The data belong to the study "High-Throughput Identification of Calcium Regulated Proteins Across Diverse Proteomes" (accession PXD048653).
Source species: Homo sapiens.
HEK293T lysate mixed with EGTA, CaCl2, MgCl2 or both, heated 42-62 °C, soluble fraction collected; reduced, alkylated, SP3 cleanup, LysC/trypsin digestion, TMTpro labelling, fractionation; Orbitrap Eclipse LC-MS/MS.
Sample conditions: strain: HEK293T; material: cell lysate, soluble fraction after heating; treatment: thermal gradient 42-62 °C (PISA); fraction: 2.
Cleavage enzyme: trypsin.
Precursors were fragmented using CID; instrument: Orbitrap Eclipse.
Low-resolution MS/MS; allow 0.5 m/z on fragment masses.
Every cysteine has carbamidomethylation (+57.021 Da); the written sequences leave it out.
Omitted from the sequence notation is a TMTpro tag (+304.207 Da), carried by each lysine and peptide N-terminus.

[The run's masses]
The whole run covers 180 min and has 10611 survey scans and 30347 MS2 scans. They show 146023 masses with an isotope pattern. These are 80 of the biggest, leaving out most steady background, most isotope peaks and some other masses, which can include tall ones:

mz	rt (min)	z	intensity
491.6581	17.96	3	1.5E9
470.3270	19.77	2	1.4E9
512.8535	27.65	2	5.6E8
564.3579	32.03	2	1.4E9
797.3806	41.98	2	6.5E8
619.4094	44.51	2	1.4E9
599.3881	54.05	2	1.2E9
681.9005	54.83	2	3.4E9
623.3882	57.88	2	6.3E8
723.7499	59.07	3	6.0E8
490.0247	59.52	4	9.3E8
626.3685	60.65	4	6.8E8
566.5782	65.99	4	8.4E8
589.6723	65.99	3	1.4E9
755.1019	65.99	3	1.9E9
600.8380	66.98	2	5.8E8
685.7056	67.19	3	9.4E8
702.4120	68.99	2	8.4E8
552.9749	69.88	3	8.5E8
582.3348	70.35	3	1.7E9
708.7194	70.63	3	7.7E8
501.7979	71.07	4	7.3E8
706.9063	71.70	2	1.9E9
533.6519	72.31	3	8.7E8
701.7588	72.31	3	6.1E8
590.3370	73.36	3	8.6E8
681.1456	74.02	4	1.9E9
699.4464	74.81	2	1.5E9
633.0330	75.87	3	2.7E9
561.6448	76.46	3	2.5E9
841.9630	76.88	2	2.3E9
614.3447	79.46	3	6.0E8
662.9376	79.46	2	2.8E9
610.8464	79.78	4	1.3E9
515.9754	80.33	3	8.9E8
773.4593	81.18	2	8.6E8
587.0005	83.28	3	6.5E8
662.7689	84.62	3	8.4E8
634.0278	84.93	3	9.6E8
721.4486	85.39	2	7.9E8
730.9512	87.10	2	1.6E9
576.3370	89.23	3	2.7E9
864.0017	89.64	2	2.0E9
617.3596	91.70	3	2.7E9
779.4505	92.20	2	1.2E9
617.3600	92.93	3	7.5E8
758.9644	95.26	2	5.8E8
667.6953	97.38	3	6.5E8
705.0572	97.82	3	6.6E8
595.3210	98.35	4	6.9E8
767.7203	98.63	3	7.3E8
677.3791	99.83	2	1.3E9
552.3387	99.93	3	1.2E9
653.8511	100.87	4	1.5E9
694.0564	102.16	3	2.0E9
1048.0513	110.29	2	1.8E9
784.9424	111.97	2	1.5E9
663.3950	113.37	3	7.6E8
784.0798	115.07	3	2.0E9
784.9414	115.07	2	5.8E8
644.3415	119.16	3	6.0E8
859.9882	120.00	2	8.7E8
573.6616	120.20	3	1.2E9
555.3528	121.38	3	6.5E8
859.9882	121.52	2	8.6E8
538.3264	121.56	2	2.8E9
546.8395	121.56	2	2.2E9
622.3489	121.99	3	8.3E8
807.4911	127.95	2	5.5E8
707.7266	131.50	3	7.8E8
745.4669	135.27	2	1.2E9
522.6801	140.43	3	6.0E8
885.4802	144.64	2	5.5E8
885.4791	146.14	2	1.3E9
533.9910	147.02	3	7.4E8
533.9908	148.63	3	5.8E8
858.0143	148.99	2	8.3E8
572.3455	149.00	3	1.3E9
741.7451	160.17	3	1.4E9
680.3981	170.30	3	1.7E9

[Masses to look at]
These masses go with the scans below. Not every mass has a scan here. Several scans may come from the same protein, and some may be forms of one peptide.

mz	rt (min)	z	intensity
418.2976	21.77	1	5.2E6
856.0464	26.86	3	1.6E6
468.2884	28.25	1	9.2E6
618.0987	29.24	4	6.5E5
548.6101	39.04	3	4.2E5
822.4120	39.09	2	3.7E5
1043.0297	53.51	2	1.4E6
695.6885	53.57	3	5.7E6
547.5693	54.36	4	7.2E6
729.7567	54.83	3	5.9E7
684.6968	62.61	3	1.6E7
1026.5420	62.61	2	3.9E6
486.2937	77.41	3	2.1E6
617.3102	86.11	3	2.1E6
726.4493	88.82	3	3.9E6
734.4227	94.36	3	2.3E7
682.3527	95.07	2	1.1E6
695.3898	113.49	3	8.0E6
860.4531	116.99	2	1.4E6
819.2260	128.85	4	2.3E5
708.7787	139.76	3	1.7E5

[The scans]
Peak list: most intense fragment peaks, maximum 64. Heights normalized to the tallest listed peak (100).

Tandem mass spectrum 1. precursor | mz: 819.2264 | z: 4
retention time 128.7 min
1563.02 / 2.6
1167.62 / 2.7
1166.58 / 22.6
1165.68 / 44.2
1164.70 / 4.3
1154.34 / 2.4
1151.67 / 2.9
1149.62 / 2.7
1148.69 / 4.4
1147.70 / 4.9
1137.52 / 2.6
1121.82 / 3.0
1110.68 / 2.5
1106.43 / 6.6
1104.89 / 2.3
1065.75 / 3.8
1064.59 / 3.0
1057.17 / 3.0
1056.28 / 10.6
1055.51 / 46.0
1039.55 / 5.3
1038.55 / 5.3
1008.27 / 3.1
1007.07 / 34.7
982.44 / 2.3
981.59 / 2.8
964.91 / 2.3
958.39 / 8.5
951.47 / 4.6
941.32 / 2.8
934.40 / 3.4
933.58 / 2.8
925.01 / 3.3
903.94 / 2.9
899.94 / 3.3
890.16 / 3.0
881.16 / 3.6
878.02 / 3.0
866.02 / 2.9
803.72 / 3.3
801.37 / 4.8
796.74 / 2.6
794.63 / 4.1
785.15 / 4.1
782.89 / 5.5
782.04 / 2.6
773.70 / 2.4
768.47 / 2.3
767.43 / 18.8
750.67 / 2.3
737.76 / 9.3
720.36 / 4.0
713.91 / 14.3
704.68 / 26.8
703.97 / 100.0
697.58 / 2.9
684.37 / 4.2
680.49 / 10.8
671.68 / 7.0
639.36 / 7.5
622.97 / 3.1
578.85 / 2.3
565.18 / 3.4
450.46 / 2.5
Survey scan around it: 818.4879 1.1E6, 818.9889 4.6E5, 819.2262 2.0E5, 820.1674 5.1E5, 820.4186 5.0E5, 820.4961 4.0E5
Possible identities:
* EFVSPSLTPPPAIAHPALPTIPERK (high)
Peak labels: 713.91 is y10(2+), 1563.02 is y11, 958.39 is y15(2+), 1007.07 is y16(2+), 1055.51 is y17(2+), 703.97 is y17(3+), 737.76 is y18(3+), 680.49 is b3, 767.43 is b4, 951.47 is b6, 1064.59 is b7, 1165.68 is b8, 925.01 is b15(2+), 1065.75 is b18(2+), 1164.70 is b20(2+), 704.68 is y10-H2O(2+), 933.58 is b6-H2O, 1147.70 is b8-H2O, 768.47 is b4+i, 1148.69 is b8-H2O+i, 1166.58 is b8+i

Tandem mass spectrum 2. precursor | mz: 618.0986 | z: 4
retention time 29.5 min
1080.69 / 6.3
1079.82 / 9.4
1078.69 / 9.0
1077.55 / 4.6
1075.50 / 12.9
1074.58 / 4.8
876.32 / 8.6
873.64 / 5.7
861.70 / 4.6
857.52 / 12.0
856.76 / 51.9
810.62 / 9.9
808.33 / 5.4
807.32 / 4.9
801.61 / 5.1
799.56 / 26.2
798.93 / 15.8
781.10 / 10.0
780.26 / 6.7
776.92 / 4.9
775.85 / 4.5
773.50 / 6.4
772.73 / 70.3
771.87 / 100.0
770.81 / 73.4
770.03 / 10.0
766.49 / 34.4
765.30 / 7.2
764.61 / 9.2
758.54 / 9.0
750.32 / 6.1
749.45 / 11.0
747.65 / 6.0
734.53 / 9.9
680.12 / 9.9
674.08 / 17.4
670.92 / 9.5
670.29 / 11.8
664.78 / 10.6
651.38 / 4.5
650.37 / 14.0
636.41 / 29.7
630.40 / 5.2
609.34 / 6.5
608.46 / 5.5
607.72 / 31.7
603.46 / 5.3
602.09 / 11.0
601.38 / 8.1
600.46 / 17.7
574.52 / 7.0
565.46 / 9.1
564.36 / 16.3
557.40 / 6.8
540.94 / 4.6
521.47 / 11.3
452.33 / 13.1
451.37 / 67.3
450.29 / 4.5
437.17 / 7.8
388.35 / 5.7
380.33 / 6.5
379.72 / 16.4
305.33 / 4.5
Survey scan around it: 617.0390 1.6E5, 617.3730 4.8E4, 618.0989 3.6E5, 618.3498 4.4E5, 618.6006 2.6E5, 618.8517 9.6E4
Possible identities:
* SEEVTGKQEDHGIK (high)
Peak labels: 451.37 is y1, 564.36 is y2, 758.54 is y4, 873.64 is y5, 810.62 is y9(2+), 607.72 is y11(3+), 521.47 is b2, 650.37 is b3, 749.45 is b4, 670.29 is b7(2+), 734.53 is b8(2+), 798.93 is b9(2+), 856.76 is b10(2+), 674.08 is b13(3+), 603.46 is y3-H2O, 452.33 is y1+i, 651.38 is b3+i, 750.32 is b4+i

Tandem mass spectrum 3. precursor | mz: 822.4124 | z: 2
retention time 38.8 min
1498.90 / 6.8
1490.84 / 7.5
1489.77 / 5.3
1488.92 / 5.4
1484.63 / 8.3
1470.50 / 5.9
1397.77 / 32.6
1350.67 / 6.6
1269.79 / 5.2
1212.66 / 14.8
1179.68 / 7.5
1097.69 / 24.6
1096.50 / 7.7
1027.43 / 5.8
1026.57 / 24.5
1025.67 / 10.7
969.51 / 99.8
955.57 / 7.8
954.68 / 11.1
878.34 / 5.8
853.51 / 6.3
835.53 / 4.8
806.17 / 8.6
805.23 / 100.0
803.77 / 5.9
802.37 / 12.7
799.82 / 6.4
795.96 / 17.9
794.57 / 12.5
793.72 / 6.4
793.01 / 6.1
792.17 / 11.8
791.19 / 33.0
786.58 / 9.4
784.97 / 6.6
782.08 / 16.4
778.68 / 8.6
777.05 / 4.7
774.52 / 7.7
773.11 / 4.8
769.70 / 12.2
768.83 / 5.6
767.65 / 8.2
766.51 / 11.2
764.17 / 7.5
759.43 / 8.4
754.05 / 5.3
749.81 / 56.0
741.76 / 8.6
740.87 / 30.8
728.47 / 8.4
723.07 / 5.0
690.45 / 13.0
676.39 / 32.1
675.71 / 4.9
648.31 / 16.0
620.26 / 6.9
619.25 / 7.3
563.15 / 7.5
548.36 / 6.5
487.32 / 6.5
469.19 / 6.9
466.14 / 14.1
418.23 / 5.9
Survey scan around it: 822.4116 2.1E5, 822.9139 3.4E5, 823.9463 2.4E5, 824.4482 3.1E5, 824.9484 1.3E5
Possible identities:
* SQVFSTAADGQTQ (high)
Peak labels: 548.36 is y5, 690.45 is y7, 766.51 is b4, 853.51 is b5, 954.68 is b6, 1025.67 is b7, 774.52 is y8-NH3, 835.53 is b5-H2O, 955.57 is b6+i

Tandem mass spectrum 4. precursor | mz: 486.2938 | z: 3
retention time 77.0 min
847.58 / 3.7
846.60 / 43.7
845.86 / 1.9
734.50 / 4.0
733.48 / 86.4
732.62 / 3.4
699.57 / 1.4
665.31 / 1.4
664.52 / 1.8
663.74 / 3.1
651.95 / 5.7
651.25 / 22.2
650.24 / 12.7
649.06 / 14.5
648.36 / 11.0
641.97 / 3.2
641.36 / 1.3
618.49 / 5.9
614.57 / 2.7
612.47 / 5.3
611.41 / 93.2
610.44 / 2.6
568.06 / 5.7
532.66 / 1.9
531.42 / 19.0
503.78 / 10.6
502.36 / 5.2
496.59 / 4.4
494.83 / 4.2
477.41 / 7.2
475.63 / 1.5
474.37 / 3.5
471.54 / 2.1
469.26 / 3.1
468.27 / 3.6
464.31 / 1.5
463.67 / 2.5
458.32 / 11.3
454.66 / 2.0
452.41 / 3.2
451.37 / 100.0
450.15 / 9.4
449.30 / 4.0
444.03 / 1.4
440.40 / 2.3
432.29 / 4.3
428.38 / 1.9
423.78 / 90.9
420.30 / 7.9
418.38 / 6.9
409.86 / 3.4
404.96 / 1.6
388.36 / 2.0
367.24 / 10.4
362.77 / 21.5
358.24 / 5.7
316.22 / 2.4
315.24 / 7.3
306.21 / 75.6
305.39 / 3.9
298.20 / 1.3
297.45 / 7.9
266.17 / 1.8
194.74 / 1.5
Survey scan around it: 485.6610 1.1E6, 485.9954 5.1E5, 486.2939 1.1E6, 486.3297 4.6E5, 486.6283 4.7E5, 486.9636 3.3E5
Possible identities:
* IISDLCK (high)
Peak labels: 451.37 is y1, 611.41 is y2, 306.21 is y2(2+), 362.77 is y3(2+), 420.30 is y4(2+), 418.38 is b1, 531.42 is b2, 618.49 is b3, 733.48 is b4, 367.24 is b4(2+), 846.60 is b5, 423.78 is b5(2+), 503.78 is b6(2+), 452.41 is y1+i, 612.47 is y2+i, 734.50 is b4+i, 847.58 is b5+i

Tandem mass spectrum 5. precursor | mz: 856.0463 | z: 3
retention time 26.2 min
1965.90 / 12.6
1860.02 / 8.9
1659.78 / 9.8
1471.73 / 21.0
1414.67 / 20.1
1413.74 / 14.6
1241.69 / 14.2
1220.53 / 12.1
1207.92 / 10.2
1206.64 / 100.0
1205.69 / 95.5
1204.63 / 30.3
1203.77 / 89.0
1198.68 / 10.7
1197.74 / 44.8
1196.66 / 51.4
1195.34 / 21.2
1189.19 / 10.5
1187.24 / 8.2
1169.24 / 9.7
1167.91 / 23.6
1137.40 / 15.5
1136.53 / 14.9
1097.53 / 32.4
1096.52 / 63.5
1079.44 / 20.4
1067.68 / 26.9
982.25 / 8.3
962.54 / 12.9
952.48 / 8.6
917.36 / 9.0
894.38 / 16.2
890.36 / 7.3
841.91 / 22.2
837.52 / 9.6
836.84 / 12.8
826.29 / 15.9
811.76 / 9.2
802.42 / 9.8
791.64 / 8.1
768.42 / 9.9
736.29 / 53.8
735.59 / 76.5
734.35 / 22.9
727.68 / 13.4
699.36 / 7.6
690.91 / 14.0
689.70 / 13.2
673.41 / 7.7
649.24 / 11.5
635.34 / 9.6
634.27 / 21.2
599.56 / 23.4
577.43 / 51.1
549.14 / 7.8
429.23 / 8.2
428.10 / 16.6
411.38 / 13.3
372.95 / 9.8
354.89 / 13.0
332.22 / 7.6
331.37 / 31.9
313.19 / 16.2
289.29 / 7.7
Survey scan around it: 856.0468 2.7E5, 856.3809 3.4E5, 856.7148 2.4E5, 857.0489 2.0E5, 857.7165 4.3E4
Possible identities:
* ENSVCSDTSESSAAEFDDRR (high)
Peak labels: 331.37 is y2, 354.89 is y5(2+), 837.52 is y6, 577.43 is y10(2+), 735.59 is y13(2+), 836.84 is y15(2+), 917.36 is y16(2+), 734.35 is b4, 894.38 is b5, 1096.52 is b7, 549.14 is b7(2+), 599.56 is b8(2+), 1413.74 is b10, 1196.66 is b19(2+), 313.19 is y2-H2O, 890.36 is y7-H2O, 962.54 is y8-NH3, 1136.53 is y10-NH3, 1079.44 is b7-NH3, 1097.53 is b7+i

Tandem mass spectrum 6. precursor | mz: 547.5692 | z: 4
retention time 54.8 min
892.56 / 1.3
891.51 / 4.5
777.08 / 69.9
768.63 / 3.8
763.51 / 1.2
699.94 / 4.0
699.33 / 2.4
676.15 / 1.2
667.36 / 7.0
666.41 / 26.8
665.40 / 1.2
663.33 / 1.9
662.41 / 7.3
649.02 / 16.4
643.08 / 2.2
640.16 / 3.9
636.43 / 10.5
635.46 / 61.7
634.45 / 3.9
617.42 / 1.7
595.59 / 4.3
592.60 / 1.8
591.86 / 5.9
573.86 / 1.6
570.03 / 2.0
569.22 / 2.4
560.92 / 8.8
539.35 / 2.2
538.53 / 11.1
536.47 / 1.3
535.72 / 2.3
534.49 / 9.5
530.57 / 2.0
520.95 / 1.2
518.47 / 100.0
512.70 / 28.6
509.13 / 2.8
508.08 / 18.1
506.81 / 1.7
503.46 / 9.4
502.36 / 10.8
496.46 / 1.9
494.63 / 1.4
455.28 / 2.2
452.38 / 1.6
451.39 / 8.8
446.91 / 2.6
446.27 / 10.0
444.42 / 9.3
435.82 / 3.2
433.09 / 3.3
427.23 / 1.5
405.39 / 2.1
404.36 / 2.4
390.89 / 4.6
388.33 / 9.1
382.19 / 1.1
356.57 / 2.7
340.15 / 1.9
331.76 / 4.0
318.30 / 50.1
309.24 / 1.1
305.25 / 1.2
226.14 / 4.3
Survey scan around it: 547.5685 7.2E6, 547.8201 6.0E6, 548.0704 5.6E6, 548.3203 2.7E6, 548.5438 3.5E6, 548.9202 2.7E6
Possible identities:
* VFDPQNDKPSK (high)
Peak labels: 451.39 is y1, 538.53 is y2, 635.46 is y3, 318.30 is y3(2+), 534.49 is y4(2+), 591.86 is y5(2+), 649.02 is y6(2+), 508.08 is y8(3+), 404.36 is b1, 666.41 is b3, 891.51 is b5, 446.27 is b5(2+), 560.92 is b7(2+), 777.08 is b8(2+), 452.38 is y1+i, 539.35 is y2+i, 636.43 is y3+i, 667.36 is b3+i, 892.56 is b5+i

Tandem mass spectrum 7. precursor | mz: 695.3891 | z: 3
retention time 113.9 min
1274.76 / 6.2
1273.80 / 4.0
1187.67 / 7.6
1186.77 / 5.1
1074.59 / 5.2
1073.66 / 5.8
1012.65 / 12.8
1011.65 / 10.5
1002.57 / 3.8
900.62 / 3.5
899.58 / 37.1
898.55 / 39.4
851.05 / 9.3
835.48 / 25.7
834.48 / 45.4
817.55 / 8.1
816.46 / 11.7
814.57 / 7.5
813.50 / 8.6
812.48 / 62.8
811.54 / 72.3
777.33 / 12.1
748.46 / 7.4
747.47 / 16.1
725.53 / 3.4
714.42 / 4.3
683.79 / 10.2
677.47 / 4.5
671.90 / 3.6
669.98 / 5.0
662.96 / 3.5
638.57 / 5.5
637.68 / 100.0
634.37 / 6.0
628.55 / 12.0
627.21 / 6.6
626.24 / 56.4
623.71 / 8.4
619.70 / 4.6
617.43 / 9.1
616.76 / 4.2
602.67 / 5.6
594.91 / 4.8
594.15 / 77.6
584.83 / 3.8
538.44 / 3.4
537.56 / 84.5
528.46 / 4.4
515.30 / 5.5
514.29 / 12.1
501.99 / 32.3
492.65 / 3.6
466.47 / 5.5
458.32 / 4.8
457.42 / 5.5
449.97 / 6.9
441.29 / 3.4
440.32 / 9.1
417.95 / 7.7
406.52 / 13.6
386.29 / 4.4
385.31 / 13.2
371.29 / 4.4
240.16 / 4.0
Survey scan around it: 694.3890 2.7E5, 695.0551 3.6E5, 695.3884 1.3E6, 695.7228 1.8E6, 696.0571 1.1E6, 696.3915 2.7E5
Possible identities:
* AEELSPAALSPSLEPIR (high)
Peak labels: 385.31 is y3, 514.29 is y4, 714.42 is y6, 811.54 is y7, 406.52 is y7(2+), 898.55 is y8, 449.97 is y8(2+), 1011.65 is y9, 626.24 is y12(2+), 634.37 is b3, 747.47 is b4, 834.48 is b5, 1002.57 is b7, 501.99 is b7(2+), 1073.66 is b8, 537.56 is b8(2+), 1186.77 is b9, 594.15 is b9(2+), 1273.80 is b10, 637.68 is b10(2+), 816.46 is b5-H2O, 528.46 is b8-H2O(2+), 584.83 is b9-H2O(2+), 628.55 is b10-H2O(2+), 386.29 is y3+i, 515.30 is y4+i, 748.46 is b4+i, 835.48 is b5+i

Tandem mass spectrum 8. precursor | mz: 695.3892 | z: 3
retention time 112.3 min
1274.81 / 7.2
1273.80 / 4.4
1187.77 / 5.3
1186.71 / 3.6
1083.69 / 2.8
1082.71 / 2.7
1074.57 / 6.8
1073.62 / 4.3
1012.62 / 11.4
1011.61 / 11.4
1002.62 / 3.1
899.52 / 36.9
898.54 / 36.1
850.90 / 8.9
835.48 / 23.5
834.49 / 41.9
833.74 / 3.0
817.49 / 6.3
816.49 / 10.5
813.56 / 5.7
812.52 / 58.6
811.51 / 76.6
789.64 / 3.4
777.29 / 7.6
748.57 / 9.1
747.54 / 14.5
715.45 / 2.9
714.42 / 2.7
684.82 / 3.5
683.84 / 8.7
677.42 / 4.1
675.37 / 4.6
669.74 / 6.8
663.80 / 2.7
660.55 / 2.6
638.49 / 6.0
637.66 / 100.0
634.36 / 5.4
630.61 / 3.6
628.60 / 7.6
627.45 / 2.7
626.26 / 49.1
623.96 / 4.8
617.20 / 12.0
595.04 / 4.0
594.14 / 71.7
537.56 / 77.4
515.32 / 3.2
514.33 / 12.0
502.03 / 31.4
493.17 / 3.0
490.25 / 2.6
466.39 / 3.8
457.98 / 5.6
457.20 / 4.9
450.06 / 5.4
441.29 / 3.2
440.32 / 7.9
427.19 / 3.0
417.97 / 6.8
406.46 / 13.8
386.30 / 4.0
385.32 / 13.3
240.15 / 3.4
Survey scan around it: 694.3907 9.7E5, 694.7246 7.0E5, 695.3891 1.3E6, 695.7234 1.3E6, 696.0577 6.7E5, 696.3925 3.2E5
The same precursor as scan 7, but 2 min earlier. The peaks in common include scan 7's y3, y4, y6, y7, y7(2+), y8, y9 and y12(2+).
Possible identities:
* AEELSPAALSPSLEPIR (high)
Peak labels: 385.32 is y3, 514.33 is y4, 714.42 is y6, 811.51 is y7, 406.46 is y7(2+), 898.54 is y8, 1011.61 is y9, 1082.71 is y10, 626.26 is y12(2+), 634.36 is b3, 747.54 is b4, 834.49 is b5, 1002.62 is b7, 502.03 is b7(2+), 1073.62 is b8, 537.56 is b8(2+), 1186.71 is b9, 594.14 is b9(2+), 1273.80 is b10, 637.66 is b10(2+), 850.90 is b14(2+), 816.49 is b5-H2O, 386.30 is y3+i, 515.32 is y4+i, 748.57 is b4+i, 817.49 is b5-H2O+i, 835.48 is b5+i

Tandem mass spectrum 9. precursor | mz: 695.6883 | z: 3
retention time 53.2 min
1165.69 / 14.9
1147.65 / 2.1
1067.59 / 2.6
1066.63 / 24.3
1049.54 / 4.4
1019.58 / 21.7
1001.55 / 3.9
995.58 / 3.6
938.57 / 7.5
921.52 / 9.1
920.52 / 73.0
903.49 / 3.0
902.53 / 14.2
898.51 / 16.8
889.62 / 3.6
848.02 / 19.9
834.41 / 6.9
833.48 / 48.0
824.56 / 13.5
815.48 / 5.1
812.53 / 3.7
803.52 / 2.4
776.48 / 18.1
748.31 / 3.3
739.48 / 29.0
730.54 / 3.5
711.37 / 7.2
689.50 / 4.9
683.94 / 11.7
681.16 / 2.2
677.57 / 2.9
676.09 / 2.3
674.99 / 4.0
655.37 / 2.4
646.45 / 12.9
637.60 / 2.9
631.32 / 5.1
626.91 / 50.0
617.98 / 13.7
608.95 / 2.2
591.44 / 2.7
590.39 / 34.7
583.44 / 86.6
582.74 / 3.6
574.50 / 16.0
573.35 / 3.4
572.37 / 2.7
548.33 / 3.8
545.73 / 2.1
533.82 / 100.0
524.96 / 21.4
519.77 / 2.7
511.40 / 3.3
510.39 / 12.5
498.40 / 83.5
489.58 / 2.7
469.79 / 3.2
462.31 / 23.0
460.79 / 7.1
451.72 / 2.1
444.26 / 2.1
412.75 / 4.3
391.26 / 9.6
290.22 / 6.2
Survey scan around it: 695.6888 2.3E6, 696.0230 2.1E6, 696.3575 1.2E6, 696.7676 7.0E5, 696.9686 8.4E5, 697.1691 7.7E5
Possible identities:
* QDYLNGAVSGSVQATDR (high)
Peak labels: 290.22 is y2, 391.26 is y3, 462.31 is y4, 590.39 is y5, 689.50 is y6, 776.48 is y7, 833.48 is y8, 920.52 is y9, 460.79 is y9(2+), 1019.58 is y10, 510.39 is y10(2+), 631.32 is y13(2+), 548.33 is b2, 711.37 is b3, 824.56 is b4, 938.57 is b5, 995.58 is b6, 498.40 is b6(2+), 1066.63 is b7, 533.82 is b7(2+), 1165.69 is b8, 583.44 is b8(2+), 626.91 is b9(2+), 655.37 is b10(2+), 812.53 is b13(2+), 848.02 is b14(2+), 898.51 is b15(2+), 444.26 is y4-H2O, 572.37 is y5-H2O, 573.35 is y5-NH3, 815.48 is y8-H2O, 902.53 is y9-H2O, 1001.55 is y10-H2O, 1049.54 is b7-NH3, 617.98 is b9-H2O(2+), 646.45 is b10-H2O(2+), 739.48 is b12-H2O(2+), 803.52 is b13-H2O(2+), 574.50 is y12(2+) or b8-H2O(2+), 591.44 is y5+i, 834.41 is y8+i, 1067.59 is b7+i

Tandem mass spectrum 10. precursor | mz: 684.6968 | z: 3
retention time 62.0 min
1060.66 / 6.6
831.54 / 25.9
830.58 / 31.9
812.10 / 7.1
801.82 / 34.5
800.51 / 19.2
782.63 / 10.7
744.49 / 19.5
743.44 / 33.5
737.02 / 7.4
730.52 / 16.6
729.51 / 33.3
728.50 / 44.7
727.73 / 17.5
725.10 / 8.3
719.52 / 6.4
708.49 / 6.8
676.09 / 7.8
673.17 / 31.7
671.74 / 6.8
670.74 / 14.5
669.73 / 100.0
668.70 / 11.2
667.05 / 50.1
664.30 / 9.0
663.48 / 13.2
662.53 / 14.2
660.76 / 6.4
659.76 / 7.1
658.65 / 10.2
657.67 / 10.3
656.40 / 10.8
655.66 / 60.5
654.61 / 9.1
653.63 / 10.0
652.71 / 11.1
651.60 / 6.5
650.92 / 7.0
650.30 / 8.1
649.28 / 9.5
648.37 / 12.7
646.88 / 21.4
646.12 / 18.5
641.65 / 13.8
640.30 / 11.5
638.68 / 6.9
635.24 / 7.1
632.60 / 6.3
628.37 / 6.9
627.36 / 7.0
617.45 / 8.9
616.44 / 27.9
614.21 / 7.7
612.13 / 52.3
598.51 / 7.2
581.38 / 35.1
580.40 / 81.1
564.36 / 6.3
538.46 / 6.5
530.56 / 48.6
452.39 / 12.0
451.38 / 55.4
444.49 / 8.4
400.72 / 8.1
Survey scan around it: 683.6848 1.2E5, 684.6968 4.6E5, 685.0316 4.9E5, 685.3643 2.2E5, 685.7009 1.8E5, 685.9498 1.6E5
Possible identities:
* DPVIASDGYSYEK (high)
Peak labels: 451.38 is y1, 580.40 is y2, 743.44 is y3, 830.58 is y4, 662.53 is y9(2+), 616.44 is b3, 800.51 is b5, 444.49 is b6(2+), 530.56 is b8(2+), 612.13 is b9(2+), 655.66 is b10(2+), 737.02 is b11(2+), 801.82 is b12(2+), 452.39 is y1+i, 581.38 is y2+i, 617.45 is b3+i, 744.49 is y3+i

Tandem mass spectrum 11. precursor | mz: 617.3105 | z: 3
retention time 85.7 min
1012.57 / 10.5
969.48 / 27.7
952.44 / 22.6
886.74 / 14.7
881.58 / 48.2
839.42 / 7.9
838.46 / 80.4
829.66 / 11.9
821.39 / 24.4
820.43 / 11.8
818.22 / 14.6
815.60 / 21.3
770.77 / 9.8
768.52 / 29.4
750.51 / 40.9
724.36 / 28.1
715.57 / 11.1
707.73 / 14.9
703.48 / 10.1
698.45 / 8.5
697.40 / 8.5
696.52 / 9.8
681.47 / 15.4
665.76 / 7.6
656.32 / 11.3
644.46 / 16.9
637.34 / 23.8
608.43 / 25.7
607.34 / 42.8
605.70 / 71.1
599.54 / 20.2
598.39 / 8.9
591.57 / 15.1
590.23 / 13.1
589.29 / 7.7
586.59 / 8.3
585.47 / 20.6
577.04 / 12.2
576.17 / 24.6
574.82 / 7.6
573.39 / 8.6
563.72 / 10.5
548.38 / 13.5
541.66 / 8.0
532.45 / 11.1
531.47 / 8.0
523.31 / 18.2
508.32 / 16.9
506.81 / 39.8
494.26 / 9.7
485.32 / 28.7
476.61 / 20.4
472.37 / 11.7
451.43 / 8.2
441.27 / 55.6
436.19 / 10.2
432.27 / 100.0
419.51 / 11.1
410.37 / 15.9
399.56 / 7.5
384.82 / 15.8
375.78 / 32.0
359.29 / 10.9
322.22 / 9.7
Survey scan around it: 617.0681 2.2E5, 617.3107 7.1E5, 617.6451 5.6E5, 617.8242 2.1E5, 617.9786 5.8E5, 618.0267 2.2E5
Possible identities:
* TFQSLMNSNSNFR (high)
Peak labels: 322.22 is y2, 436.19 is y3, 523.31 is y4, 637.34 is y5, 724.36 is y6, 969.48 is y8, 485.32 is y8(2+), 585.47 is y10(2+), 681.47 is b3, 768.52 is b4, 881.58 is b5, 441.27 is b5(2+), 1012.57 is b6, 506.81 is b6(2+), 607.34 is b8(2+), 750.51 is b4-H2O, 838.46 is y7 or b12(2+)

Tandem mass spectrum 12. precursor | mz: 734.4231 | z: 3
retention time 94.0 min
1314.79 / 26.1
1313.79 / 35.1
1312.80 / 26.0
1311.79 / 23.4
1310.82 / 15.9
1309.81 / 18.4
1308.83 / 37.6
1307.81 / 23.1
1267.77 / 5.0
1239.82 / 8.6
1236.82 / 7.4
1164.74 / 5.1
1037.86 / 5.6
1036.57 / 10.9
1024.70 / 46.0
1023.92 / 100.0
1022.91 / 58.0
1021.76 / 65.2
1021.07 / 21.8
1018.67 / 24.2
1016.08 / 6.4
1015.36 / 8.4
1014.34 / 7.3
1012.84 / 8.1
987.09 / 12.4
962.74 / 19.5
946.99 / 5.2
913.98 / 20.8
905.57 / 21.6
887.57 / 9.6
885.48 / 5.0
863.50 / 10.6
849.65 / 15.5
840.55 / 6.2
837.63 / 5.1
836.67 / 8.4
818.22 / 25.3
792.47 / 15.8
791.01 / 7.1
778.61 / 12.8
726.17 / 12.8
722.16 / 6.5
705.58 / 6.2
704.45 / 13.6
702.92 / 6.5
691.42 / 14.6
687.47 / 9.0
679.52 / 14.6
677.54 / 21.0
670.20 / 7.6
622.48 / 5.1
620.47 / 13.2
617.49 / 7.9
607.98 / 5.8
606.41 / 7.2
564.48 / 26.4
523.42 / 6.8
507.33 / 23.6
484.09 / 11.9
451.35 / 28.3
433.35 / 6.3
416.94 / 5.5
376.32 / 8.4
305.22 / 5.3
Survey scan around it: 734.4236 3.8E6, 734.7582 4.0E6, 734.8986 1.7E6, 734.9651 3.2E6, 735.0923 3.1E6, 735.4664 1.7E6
Possible identities:
* AFVDVVNGEYVPRK (fairly high)
Peak labels: 451.35 is y1, 704.45 is y3, 484.09 is y5(2+), 913.98 is y13(2+), 376.32 is b1, 523.42 is b2, 622.48 is b3, 836.67 is b5, 433.35 is y1-H2O, 687.47 is y3-NH3, 705.58 is y3+i, 837.63 is b5+i

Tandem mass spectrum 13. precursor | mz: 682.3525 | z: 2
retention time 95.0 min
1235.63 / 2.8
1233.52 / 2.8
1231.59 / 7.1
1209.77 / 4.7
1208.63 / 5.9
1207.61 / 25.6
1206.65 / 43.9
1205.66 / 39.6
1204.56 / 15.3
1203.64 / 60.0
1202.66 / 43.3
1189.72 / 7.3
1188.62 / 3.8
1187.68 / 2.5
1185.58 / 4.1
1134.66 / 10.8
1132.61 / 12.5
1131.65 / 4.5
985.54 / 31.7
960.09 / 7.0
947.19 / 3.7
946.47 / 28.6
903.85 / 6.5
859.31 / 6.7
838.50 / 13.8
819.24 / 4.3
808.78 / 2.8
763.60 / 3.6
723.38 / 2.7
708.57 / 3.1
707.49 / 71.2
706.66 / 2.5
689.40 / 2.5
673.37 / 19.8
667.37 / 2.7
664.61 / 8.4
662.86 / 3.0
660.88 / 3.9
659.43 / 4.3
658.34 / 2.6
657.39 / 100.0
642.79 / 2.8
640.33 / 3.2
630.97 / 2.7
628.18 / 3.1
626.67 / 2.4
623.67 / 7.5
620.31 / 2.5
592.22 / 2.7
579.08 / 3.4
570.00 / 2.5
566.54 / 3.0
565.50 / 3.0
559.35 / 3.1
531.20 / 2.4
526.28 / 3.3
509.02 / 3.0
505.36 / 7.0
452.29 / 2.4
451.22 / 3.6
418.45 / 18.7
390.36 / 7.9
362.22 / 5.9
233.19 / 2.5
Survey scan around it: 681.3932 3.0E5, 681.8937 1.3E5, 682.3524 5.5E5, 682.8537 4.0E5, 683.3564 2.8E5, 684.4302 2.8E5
Possible identities:
* ISSDMFFGR (high)
Peak labels: 526.28 is y4, 657.39 is y5, 946.47 is y8, 418.45 is b1, 505.36 is b2, 707.49 is b4, 838.50 is b5, 985.54 is b6, 1132.61 is b7, 1189.72 is b8, 362.22 is y3-NH3, 640.33 is y5-NH3, 689.40 is b4-H2O, 390.36 is a1, 673.37 is precursor-H2O(2+), 658.34 is y5+i, 708.57 is b4+i

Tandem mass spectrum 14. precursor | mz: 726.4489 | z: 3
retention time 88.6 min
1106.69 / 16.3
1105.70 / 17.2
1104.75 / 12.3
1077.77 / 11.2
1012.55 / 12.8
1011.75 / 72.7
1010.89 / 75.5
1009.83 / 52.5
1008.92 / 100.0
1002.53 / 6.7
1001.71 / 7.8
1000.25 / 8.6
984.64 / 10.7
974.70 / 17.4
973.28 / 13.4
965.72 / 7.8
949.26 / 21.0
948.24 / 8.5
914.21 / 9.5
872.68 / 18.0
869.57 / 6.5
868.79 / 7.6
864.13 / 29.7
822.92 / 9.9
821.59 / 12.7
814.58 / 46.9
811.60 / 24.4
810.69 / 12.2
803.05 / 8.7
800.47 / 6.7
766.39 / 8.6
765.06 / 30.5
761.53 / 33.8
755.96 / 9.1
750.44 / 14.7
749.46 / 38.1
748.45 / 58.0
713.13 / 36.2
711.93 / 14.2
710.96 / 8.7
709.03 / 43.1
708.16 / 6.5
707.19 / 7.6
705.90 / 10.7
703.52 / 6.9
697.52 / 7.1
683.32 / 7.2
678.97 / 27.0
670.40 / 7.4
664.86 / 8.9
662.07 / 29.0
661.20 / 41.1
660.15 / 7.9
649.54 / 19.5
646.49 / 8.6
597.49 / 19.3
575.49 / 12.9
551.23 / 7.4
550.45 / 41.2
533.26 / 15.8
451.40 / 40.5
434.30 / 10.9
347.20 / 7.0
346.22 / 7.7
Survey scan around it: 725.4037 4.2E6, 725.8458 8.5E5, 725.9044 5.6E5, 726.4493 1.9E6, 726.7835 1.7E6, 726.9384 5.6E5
Possible identities:
* EVIDKYTAVVK (high)
Peak labels: 451.40 is y1, 550.45 is y2, 649.54 is y3, 821.59 is y5, 984.64 is y6, 709.03 is y7(2+), 766.39 is y8(2+), 872.68 is y10(2+), 434.30 is b1, 533.26 is b2, 646.49 is b3, 761.53 is b4, 597.49 is b5(2+), 678.97 is b6(2+), 765.06 is b8(2+), 814.58 is b9(2+), 703.52 is y4-NH3, 755.96 is b8-H2O(2+)

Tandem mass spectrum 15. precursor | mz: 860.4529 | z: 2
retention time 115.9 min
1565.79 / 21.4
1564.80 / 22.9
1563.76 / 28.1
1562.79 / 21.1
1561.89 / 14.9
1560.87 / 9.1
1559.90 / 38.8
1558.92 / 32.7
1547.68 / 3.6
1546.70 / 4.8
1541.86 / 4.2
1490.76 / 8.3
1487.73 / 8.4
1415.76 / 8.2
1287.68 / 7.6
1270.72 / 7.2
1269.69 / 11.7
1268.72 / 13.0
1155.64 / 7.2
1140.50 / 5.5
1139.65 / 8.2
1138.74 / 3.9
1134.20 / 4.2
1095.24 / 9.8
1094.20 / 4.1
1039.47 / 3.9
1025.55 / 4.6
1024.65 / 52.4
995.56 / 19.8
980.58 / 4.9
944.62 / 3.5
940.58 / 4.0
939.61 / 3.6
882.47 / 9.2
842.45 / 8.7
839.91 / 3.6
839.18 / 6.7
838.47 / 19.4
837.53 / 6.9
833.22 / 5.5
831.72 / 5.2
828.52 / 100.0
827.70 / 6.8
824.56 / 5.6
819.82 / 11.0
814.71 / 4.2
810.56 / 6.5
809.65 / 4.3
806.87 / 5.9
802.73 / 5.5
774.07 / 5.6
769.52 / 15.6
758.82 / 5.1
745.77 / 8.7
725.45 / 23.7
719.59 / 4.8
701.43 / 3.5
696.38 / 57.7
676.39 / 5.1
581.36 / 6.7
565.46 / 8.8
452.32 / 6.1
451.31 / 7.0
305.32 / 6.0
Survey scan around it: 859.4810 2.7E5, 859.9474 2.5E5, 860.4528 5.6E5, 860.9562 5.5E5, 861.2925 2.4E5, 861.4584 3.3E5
Possible identities:
* FEDWLCNK (high)
Peak labels: 451.31 is y1, 565.46 is y2, 725.45 is y3, 838.47 is y4, 1024.65 is y5, 1139.65 is y6, 1268.72 is y7, 452.32 is b1, 581.36 is b2, 696.38 is b3, 882.47 is b4, 995.56 is b5, 1155.64 is b6, 1025.55 is y5+i, 1140.50 is y6+i

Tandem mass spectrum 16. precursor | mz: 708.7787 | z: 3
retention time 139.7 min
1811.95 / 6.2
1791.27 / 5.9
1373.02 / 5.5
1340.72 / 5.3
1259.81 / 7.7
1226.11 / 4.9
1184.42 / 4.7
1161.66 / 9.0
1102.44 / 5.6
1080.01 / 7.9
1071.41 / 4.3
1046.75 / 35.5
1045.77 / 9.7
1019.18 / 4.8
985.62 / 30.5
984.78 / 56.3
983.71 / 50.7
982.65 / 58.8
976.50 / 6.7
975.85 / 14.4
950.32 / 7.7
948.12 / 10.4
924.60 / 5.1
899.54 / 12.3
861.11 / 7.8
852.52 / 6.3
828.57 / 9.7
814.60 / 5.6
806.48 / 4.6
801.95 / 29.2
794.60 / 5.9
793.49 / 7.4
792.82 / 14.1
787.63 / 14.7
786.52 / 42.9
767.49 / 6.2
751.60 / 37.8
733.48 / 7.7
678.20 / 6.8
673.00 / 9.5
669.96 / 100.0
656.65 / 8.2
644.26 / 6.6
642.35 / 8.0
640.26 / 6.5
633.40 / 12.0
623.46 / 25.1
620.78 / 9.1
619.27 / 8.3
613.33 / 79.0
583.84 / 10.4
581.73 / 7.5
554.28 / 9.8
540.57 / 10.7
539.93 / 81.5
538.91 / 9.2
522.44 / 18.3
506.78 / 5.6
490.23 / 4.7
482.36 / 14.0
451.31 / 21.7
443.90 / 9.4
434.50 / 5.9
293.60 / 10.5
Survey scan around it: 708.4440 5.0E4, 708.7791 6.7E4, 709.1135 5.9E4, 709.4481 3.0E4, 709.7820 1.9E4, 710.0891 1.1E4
Possible identities:
* KIIDFIYTAK (high)
Peak labels: 451.31 is y1, 522.44 is y2, 623.46 is y3, 786.52 is y4, 899.54 is y5, 1046.75 is y6, 1161.66 is y7, 482.36 is b3(2+), 539.93 is b4(2+), 613.33 is b5(2+), 669.96 is b6(2+), 751.60 is b7(2+), 801.95 is b8(2+), 828.57 is b9-H2O(2+), 787.63 is y4+i

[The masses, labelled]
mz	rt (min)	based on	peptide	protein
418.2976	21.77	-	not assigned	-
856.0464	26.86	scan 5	ENSVCSDTSESSAAEFDDRR	URI1
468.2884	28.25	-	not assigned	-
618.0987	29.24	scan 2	SEEVTGKQEDHGIK	ARHGEF5 (or a close relative)
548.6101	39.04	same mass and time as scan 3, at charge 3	SQVFSTAADGQTQ	HSPA9
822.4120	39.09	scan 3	SQVFSTAADGQTQ	HSPA9
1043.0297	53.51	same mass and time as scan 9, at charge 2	QDYLNGAVSGSVQATDR	UBE2Q1
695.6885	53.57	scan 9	QDYLNGAVSGSVQATDR	UBE2Q1
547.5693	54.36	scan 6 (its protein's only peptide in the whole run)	VFDPQNDKPSK	ARPC3 (rests on one peptide)
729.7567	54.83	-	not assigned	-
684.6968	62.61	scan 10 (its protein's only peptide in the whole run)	DPVIASDGYSYEK	WDSUB1 (rests on one peptide)
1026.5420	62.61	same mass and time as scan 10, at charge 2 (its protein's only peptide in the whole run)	DPVIASDGYSYEK	WDSUB1 (rests on one peptide)
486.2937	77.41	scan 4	IISDLCK	UBE2Q1
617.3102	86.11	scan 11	TFQSLMNSNSNFR	ARHGEF5
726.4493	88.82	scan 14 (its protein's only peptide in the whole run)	EVIDKYTAVVK	KIN (rests on one peptide)
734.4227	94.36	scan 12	AFVDVVNGEYVPRK	URI1
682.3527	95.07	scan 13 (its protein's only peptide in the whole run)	ISSDMFFGR	ARFGAP2 (rests on one peptide)
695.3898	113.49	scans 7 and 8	AEELSPAALSPSLEPIR	ARHGEF5
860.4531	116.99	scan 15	FEDWLCNK	RBM5
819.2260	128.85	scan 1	EFVSPSLTPPPAIAHPALPTIPERK	URI1
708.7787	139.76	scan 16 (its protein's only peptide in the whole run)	KIIDFIYTAK	KLHL9 (or a close relative) (rests on one peptide)

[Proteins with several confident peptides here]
- Scans 1, 5 and 12: 3 peptides of Unconventional prefoldin RPB5 interactor 1 (URI1, O94763). These scans cover residues 394-407, 416-435 and 485-509 of its 535 residues.
- Scans 2, 7, 8 and 11: 3 peptides of Rho guanine nucleotide exchange factor 5 (ARHGEF5, Q12774). These scans cover residues 352-365, 441-457 and 1277-1289 of its 1597 residues. 1 of the peptides could also come from a close relative.
- Scans 4 and 9: 2 peptides of Ubiquitin-conjugating enzyme E2 Q1 (UBE2Q1, Q7Z7E8). These scans cover residues 152-158 and 239-255 of its 422 residues.